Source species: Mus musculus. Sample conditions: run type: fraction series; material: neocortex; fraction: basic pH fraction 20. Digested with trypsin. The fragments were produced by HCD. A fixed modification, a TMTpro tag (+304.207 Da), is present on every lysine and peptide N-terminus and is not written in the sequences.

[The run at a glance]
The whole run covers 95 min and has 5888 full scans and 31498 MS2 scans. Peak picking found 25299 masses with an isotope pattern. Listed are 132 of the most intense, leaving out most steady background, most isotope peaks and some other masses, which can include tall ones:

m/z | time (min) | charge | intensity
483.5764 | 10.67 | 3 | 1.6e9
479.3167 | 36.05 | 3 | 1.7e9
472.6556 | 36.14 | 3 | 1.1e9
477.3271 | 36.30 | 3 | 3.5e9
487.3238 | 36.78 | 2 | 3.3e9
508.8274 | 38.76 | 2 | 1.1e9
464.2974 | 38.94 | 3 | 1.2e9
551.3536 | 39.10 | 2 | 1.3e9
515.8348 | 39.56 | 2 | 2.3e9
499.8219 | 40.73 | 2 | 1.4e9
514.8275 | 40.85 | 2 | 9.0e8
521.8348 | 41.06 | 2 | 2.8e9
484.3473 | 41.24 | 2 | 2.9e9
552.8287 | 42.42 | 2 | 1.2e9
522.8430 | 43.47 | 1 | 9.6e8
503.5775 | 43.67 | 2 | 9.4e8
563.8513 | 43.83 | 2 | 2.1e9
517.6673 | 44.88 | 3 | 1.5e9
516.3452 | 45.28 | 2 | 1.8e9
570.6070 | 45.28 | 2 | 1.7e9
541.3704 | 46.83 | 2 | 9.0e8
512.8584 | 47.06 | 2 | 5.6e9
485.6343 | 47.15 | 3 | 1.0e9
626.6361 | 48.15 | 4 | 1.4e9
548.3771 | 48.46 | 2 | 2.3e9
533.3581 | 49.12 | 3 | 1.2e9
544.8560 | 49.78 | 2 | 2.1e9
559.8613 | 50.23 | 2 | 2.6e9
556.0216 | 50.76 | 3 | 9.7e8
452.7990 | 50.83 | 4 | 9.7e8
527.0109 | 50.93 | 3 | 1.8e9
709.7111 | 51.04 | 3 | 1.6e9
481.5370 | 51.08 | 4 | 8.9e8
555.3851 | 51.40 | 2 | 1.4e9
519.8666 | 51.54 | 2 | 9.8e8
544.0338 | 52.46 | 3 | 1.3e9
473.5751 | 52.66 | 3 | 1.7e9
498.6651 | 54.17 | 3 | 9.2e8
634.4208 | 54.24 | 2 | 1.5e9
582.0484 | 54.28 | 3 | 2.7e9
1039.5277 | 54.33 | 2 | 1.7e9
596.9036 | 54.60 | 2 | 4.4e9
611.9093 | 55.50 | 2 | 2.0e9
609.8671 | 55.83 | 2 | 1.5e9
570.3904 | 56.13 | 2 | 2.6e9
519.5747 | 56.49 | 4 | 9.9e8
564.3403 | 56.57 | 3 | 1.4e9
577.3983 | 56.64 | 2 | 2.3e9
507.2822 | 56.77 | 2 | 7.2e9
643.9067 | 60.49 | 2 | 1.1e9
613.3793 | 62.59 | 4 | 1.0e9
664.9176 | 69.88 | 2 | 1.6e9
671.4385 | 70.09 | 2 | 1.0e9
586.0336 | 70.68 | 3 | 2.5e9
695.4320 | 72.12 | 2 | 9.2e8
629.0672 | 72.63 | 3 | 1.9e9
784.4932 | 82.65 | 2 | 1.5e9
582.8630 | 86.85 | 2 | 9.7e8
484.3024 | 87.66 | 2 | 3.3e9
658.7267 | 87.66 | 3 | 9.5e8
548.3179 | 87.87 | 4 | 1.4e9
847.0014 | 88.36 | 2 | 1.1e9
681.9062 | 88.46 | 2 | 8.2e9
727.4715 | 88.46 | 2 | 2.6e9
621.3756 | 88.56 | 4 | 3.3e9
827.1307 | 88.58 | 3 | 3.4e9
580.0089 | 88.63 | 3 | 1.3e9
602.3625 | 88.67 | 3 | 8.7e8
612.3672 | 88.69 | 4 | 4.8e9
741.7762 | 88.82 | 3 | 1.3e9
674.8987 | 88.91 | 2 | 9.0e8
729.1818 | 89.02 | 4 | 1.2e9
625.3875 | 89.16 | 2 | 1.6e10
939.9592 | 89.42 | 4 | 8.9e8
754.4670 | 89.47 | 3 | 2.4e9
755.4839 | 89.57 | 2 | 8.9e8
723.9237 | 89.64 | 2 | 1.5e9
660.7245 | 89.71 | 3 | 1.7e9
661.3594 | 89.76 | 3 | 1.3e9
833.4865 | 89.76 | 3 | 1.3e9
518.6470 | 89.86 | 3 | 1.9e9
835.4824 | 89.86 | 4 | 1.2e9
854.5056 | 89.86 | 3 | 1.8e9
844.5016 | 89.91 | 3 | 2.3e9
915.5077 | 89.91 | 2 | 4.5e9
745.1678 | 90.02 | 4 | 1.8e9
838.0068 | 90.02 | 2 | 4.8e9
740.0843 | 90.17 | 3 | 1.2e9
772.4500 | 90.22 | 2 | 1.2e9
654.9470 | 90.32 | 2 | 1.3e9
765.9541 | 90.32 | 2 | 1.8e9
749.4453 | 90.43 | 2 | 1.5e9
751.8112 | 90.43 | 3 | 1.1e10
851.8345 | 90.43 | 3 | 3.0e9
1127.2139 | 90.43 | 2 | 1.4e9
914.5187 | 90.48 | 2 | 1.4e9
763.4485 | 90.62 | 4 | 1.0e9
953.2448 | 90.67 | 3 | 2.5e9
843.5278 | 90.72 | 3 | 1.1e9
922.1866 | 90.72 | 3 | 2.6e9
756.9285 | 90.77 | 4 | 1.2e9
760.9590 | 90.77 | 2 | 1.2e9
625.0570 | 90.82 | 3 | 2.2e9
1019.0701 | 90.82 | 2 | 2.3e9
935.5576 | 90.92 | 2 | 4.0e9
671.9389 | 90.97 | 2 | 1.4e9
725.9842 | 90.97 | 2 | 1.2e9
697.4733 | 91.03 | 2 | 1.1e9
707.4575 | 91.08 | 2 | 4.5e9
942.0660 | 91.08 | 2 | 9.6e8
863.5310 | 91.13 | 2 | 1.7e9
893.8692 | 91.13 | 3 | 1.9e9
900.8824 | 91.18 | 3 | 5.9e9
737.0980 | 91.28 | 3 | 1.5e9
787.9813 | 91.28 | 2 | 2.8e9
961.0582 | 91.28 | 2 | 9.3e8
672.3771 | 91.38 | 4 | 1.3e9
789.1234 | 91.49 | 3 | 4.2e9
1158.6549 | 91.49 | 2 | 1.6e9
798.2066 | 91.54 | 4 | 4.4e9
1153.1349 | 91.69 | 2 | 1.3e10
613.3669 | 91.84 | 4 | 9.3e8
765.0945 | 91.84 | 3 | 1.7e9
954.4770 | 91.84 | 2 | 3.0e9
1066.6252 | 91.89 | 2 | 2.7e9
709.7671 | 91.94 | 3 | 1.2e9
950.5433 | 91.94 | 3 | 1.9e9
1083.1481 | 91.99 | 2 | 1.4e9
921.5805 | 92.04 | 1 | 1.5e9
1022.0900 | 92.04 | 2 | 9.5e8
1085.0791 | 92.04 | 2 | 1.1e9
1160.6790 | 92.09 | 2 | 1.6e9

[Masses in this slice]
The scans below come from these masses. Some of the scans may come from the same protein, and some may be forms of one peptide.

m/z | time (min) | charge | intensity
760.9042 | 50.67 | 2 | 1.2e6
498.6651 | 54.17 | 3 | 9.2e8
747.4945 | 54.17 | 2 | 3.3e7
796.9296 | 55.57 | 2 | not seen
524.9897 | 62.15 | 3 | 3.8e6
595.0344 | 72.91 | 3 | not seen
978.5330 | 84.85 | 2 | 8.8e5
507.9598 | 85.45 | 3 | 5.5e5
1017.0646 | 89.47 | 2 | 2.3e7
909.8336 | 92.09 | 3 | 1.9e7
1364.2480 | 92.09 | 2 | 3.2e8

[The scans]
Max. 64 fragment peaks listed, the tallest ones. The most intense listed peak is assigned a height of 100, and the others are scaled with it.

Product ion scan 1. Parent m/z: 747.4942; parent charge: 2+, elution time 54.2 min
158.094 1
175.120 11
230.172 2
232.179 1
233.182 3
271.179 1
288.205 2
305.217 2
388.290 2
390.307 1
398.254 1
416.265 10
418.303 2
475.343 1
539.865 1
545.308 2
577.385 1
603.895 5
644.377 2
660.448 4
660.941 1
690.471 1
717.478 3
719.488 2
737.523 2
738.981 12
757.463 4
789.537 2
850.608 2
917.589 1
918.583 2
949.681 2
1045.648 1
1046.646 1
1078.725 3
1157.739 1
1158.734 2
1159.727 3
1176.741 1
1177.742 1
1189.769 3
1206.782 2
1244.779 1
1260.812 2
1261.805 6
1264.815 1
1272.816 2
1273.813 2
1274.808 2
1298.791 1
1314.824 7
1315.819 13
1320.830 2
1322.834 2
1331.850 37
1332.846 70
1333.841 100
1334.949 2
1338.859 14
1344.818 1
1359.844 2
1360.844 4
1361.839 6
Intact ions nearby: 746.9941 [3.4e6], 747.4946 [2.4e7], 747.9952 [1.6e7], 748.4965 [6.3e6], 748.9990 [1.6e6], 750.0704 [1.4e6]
Candidate: KLVEQLR (near certain)
Protein: Guanine nucleotide-binding protein G(I)/G(S)/G(O) subunit gamma-7 (Gng7, Q61016)
Annotation: 175.120 (y_1) | 288.205 (y_2) | 416.265 (y_3) | 545.308 (y_4) | 644.377 (y_5) | 757.463 (y_6) | 737.523 (b_1) | 850.608 (b_2) | 949.681 (b_3) | 1078.725 (b_4) | 539.865 (b_4²⁺) | 1206.782 (b_5) | 603.895 (b_5²⁺) | 158.094 (y_1-NH3) | 271.179 (y_2-NH3) | 398.254 (y_3-H2O) | 738.981 (precursor-NH3²⁺) | 305.217 (whole tag)

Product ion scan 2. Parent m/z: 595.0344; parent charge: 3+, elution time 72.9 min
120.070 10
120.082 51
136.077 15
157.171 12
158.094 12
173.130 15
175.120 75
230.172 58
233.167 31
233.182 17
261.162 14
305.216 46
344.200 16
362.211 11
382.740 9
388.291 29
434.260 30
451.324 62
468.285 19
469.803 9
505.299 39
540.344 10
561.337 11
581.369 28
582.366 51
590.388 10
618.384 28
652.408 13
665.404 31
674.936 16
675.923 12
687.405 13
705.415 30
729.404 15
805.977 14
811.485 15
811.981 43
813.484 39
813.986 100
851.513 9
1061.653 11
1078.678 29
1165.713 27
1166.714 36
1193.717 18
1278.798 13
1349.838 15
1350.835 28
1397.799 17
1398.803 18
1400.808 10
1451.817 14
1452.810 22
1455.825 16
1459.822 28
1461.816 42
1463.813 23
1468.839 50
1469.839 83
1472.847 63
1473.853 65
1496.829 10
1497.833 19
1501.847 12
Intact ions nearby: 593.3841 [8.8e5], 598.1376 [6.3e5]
Candidate: EALSPIKFNR (near certain)
Protein: Dihydropyrimidine dehydrogenase [NADP(+)] (Dpyd, Q8CHR6)
Annotation: 175.120 (y_1) | 1078.678 (y_6) | 1165.713 (y_7) | 1278.798 (y_8) | 1349.838 (y_9) | 434.260 (b_1) | 505.299 (b_2) | 618.384 (b_3) | 705.415 (b_4) | 158.094 (y_1-NH3) | 851.513 (y_4-NH3) | 1061.653 (y_6-NH3) | 687.405 (b_4-H2O) | 590.388 (a_3) | 120.082 (imm(F)) | 305.216 (whole tag) | 1166.714 (y_7 iso1)

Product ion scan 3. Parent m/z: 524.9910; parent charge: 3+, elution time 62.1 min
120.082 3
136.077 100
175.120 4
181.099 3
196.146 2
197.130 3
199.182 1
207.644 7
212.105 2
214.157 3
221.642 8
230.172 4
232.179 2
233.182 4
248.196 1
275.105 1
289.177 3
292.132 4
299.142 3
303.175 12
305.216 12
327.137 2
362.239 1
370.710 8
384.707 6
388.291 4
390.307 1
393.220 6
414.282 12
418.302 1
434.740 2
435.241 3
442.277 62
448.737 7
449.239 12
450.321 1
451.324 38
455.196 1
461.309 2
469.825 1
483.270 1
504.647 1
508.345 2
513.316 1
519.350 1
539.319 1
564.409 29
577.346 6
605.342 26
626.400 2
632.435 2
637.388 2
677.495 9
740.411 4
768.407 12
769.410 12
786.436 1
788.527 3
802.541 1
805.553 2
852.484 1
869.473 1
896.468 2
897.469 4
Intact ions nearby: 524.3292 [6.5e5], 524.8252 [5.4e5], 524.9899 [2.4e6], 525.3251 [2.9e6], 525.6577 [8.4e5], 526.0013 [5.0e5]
Candidate: HYYQIIK (near certain)
Protein: Tripartite motif-containing protein 66 (Trim66, Q924W6)
Annotation: 451.324 (y_1) | 564.409 (y_2) | 677.495 (y_3) | 805.553 (y_4) | 442.277 (b_1) | 221.642 (b_1²⁺) | 605.342 (b_2) | 303.175 (b_2²⁺) | 768.407 (b_3) | 384.707 (b_3²⁺) | 896.468 (b_4) | 448.737 (b_4²⁺) | 788.527 (y_4-NH3) | 414.282 (a_1) | 577.346 (a_2) | 740.411 (a_3) | 292.132 (internal YQ) | 299.142 (internal YY-CO) | 327.137 (internal YY) | 455.196 (internal YYQ) | 136.077 (imm(Y)) | 305.216 (whole tag)

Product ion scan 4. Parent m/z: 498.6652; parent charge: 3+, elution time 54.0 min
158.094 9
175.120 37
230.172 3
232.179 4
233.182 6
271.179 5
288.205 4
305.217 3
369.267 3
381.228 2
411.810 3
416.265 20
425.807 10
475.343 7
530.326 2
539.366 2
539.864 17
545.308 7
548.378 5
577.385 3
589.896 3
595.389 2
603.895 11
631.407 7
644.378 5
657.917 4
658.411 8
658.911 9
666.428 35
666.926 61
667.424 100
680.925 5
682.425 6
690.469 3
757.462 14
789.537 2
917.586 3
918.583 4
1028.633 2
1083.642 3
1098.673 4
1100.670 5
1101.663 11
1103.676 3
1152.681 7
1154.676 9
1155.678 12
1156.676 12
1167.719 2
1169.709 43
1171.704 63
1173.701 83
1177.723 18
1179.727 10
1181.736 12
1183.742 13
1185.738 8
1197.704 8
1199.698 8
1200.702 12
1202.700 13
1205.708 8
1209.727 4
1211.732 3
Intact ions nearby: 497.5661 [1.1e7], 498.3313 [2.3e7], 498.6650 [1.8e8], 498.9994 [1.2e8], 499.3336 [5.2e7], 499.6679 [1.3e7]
Same neutral mass as scan 1, in a different charge state and at about the same time. The peaks in common include that scan's b_4²⁺, b_5²⁺, y_1, y_2, y_3, y_4, y_5 and y_6.
Candidate: KLVEQLR (near certain)
Protein: Guanine nucleotide-binding protein G(I)/G(S)/G(O) subunit gamma-7 (Gng7, Q61016)
Annotation: 175.120 (y_1) | 288.205 (y_2) | 416.265 (y_3) | 545.308 (y_4) | 644.378 (y_5) | 757.462 (y_6) | 369.267 (b_1²⁺) | 425.807 (b_2²⁺) | 475.343 (b_3²⁺) | 539.864 (b_4²⁺) | 603.895 (b_5²⁺) | 158.094 (y_1-NH3) | 271.179 (y_2-NH3) | 305.217 (whole tag)

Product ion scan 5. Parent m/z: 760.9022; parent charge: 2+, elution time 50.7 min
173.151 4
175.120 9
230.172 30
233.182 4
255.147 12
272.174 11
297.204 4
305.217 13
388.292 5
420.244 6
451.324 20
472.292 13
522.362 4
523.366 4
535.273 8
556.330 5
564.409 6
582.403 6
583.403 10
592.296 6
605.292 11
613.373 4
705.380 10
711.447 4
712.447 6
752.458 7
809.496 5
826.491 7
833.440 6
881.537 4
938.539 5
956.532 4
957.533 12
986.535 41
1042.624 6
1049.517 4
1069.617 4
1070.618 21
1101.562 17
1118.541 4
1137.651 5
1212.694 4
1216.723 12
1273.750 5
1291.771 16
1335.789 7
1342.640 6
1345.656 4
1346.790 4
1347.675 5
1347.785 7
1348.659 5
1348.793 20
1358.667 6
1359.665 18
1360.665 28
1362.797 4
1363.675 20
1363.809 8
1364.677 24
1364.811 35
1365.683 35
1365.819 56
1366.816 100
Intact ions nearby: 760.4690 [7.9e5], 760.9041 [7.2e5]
Candidate: DDGIQSESLPR (near certain)
Protein: Tau-tubulin kinase 2 (Ttbk2, Q3UVR3)
Annotation: 175.120 (y_1) | 272.174 (y_2) | 472.292 (y_4) | 986.535 (y_9) | 1101.562 (y_10) | 420.244 (b_1) | 535.273 (b_2) | 592.296 (b_3) | 705.380 (b_4) | 833.440 (b_5) | 1049.517 (b_7) | 255.147 (y_2-NH3) | 1118.541 (b_8-H2O) | 305.217 (whole tag)

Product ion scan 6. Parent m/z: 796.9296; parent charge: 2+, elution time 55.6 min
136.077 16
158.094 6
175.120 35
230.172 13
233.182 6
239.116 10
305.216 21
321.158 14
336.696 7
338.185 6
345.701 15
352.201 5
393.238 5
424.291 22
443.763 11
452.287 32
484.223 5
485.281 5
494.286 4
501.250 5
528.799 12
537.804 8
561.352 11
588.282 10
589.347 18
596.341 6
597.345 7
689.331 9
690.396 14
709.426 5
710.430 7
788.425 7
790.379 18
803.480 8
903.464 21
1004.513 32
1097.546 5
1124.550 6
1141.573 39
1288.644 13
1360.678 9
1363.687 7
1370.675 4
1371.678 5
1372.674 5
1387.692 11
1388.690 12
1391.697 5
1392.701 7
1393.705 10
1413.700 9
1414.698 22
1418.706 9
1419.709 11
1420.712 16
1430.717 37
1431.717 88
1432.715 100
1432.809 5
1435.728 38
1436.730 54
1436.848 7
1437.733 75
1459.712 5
Candidate: FHTITTSYYR (near certain)
Protein: Ras-related protein Rab-10 (Rab10, P61027)
Annotation: 175.120 (y_1) | 338.185 (y_2) | 501.250 (y_3) | 588.282 (y_4) | 689.331 (y_5) | 790.379 (y_6) | 903.464 (y_7) | 1004.513 (y_8) | 1141.573 (y_9) | 452.287 (b_1) | 589.347 (b_2) | 690.396 (b_3) | 803.480 (b_4) | 158.094 (y_1-NH3) | 321.158 (y_2-NH3) | 484.223 (y_3-NH3) | 1124.550 (y_9-NH3) | 443.763 (b_5-H2O²⁺) | 494.286 (b_6-H2O²⁺) | 537.804 (b_7-H2O²⁺) | 424.291 (a_1) | 561.352 (a_2) | 352.201 (internal HTI) | 136.077 (imm(Y)) | 305.216 (whole tag)

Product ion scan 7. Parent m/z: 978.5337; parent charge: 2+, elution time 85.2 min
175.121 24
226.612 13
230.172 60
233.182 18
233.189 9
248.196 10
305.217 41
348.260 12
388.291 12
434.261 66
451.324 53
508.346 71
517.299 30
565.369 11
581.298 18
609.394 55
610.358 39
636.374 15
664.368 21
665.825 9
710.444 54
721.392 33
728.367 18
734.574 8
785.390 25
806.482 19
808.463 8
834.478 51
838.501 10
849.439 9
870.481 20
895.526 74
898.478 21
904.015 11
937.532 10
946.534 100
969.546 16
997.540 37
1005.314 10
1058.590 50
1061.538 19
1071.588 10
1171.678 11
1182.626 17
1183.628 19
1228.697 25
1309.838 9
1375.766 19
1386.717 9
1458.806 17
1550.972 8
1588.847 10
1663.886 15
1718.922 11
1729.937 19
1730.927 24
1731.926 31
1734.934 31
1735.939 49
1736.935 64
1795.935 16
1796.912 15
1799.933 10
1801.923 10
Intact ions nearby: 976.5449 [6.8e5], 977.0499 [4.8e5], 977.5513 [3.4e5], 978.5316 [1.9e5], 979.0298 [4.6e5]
Candidate: EM[Oxidation]FGLYGQTTGK (near certain)
Protein: Small COPII coat GTPase SAR1B (Sar1b, Q9CQC9)
Annotation: 451.324 (y_1) | 508.346 (y_2) | 609.394 (y_3) | 710.444 (y_4) | 838.501 (y_5) | 895.526 (y_6) | 1058.590 (y_7) | 1171.678 (y_8) | 1228.697 (y_9) | 1375.766 (y_10) | 434.261 (b_1) | 581.298 (b_2) | 728.367 (b_3) | 785.390 (b_4) | 898.478 (b_5) | 1061.538 (b_6) | 1458.806 (y_11-CH4SO) | 517.299 (b_2-CH4SO) | 664.368 (b_3-CH4SO) | 721.392 (b_4-CH4SO) | 834.478 (b_5-CH4SO) | 997.540 (b_6-CH4SO) | 1182.626 (b_8-CH4SO) | 870.481 (a_5) | 946.534 (precursor-CH4SO²⁺) | 305.217 (whole tag) | 1183.628 (b_8-CH4SO iso1)

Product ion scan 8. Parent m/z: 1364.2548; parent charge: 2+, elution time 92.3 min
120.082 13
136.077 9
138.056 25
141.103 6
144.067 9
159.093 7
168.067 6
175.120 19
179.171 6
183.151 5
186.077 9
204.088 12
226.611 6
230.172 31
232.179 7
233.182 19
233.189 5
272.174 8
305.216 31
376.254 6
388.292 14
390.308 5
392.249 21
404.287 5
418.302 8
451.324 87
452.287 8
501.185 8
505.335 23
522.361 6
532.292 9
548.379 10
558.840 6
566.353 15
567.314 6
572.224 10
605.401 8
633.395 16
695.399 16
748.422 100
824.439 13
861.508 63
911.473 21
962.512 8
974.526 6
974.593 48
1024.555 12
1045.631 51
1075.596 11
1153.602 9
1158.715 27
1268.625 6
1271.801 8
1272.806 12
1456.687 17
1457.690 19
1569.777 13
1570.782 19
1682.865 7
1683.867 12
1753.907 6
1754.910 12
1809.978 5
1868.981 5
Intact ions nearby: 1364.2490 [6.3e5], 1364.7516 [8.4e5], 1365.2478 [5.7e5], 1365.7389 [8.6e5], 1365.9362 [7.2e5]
Candidate: SLQDIIAILGMDELSEEDK (very likely)
Protein: ATP synthase F(1) complex catalytic subunit beta, mitochondrial (Atp5f1b, P56480)
Annotation: 451.324 (y_1) | 566.353 (y_2) | 695.399 (y_3) | 824.439 (y_4) | 911.473 (y_5) | 1024.555 (y_6) | 1153.602 (y_7) | 1268.625 (y_8) | 1456.687 (y_10) | 1569.777 (y_11) | 1682.865 (y_12) | 1753.907 (y_13) | 392.249 (b_1) | 505.335 (b_2) | 633.395 (b_3) | 748.422 (b_4) | 861.508 (b_5) | 974.593 (b_6) | 1045.631 (b_7) | 1158.715 (b_8) | 1271.801 (b_9) | 605.401 (a_3) | 305.216 (whole tag) | 1272.806 (b_9 iso1) | 1457.690 (y_10 iso1) | 1570.782 (y_11 iso1) | 1683.867 (y_12 iso1) | 1754.910 (y_13 iso1)

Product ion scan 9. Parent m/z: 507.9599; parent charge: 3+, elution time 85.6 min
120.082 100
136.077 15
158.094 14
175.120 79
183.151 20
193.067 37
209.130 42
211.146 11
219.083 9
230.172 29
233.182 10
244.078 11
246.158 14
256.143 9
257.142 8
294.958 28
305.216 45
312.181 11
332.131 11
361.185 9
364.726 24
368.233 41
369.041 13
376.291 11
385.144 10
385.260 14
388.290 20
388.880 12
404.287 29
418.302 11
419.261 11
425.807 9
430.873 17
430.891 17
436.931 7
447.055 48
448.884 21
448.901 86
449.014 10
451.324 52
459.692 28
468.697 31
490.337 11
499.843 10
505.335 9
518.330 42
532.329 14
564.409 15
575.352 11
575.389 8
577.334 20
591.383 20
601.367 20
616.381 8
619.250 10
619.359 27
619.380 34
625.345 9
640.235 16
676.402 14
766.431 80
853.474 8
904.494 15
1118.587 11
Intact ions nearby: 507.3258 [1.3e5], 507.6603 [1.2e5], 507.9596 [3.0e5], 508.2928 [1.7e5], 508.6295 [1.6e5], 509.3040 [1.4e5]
Candidate: VNTHFSFPLR (near certain)
Protein: Ubiquitin carboxyl-terminal hydrolase 34 (Usp34, Q6ZQ93)
Annotation: 175.120 (y_1) | 385.260 (y_3) | 532.329 (y_4) | 619.359 (y_5) | 766.431 (y_6) | 1118.587 (y_9) | 404.287 (b_1) | 518.330 (b_2) | 619.380 (b_3) | 158.094 (y_1-NH3) | 368.233 (y_3-NH3) | 601.367 (b_3-H2O) | 376.291 (a_1) | 490.337 (a_2) | 591.383 (a_3) | 120.082 (imm(F)) | 305.216 (whole tag)

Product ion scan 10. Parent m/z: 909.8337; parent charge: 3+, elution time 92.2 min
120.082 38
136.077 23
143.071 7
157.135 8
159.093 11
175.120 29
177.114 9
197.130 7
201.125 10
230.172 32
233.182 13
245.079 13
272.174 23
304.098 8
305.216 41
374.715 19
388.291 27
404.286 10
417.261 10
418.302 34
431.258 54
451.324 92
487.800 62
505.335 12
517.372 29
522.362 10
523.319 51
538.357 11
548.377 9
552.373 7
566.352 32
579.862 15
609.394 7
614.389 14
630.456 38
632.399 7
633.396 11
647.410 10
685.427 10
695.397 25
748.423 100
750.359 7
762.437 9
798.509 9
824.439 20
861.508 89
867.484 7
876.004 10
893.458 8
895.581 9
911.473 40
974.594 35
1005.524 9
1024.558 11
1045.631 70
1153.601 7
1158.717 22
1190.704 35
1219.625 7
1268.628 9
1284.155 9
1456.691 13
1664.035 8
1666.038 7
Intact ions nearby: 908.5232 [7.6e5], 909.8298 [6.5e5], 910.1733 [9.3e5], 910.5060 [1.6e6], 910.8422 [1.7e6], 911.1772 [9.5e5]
Same neutral mass as scan 8, in a different charge state and at about the same time. The peaks in common include that scan's y_2, y_3, y_4, y_5, y_6, y_7, y_8 and y_10.
Candidate: SLQDIIAILGMDELSEEDK (near certain)
Protein: ATP synthase F(1) complex catalytic subunit beta, mitochondrial (Atp5f1b, P56480)
Annotation: 451.324 (y_1) | 566.352 (y_2) | 695.397 (y_3) | 824.439 (y_4) | 911.473 (y_5) | 1024.558 (y_6) | 1153.601 (y_7) | 1268.628 (y_8) | 1456.691 (y_10) | 505.335 (b_2) | 633.396 (b_3) | 748.423 (b_4) | 861.508 (b_5) | 974.594 (b_6) | 1045.631 (b_7) | 1158.717 (b_8) | 893.458 (y_5-H2O) | 201.125 (internal LS) | 245.079 (internal DE) | 304.098 (internal GMD) | 305.216 (whole tag)

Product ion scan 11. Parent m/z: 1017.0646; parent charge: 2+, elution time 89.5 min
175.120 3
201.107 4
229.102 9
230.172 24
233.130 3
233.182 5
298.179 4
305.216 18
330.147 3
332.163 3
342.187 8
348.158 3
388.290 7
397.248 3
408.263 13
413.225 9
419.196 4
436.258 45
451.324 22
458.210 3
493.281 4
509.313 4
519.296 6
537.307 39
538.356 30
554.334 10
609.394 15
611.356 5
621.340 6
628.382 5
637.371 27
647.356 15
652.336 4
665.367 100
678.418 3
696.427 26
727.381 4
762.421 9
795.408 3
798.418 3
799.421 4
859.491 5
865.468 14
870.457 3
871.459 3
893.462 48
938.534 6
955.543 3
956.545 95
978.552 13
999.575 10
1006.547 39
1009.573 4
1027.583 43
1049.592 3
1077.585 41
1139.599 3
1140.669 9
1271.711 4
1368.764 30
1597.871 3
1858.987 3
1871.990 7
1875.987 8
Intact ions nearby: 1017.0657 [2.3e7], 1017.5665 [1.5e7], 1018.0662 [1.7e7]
Candidate: MTQPMIAPYSASK (near certain)
Protein: 11-beta-hydroxysteroid dehydrogenase 1 (Hsd11b1, P50172)
Annotation: 451.324 (y_1) | 538.356 (y_2) | 609.394 (y_3) | 696.427 (y_4) | 859.491 (y_5) | 956.545 (y_6) | 1027.583 (y_7) | 1140.669 (y_8) | 1271.711 (y_9) | 1368.764 (y_10) | 1597.871 (y_12) | 436.258 (b_1) | 537.307 (b_2) | 665.367 (b_3) | 762.421 (b_4) | 893.462 (b_5) | 1006.547 (b_6) | 1077.585 (b_7) | 678.418 (y_4-H2O) | 938.534 (y_6-H2O) | 1009.573 (y_7-H2O) | 519.296 (b_2-H2O) | 647.356 (b_3-H2O) | 408.263 (a_1) | 509.313 (a_2) | 637.371 (a_3) | 865.468 (a_5) | 978.552 (a_6) | 1049.592 (a_7) | 201.107 (internal PM-CO) | 229.102 (internal PM) | 330.147 (internal PYS-H2O) | 332.163 (internal APY) | 342.187 (internal PMI) | 348.158 (internal PYS) | 413.225 (internal PMIA) | 419.196 (internal APYS) | 458.210 (internal TQPM) | 305.216 (whole tag)

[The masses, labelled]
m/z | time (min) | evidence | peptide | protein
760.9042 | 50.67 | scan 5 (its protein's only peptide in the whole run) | DDGIQSESLPR | Ttbk2 (rests on one peptide)
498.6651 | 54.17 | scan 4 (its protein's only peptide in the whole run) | KLVEQLR | Gng7 (rests on one peptide)
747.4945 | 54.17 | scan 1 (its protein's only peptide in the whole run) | KLVEQLR | Gng7 (rests on one peptide)
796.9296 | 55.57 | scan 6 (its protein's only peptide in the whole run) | FHTITTSYYR | Rab10 (rests on one peptide)
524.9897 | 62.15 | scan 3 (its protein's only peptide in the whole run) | HYYQIIK | Trim66 (rests on one peptide)
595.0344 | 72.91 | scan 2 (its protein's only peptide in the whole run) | EALSPIKFNR | Dpyd (rests on one peptide)
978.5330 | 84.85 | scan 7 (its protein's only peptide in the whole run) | EM[Oxidation]FGLYGQTTGK | Sar1b (rests on one peptide)
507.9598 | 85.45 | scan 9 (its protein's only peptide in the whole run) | VNTHFSFPLR | Usp34 (rests on one peptide)
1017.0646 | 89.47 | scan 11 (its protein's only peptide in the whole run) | MTQPMIAPYSASK | Hsd11b1 (rests on one peptide)
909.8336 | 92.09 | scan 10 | SLQDIIAILGMDELSEEDK | Atp5f1b
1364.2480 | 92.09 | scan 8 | SLQDIIAILGMDELSEEDK | Atp5f1b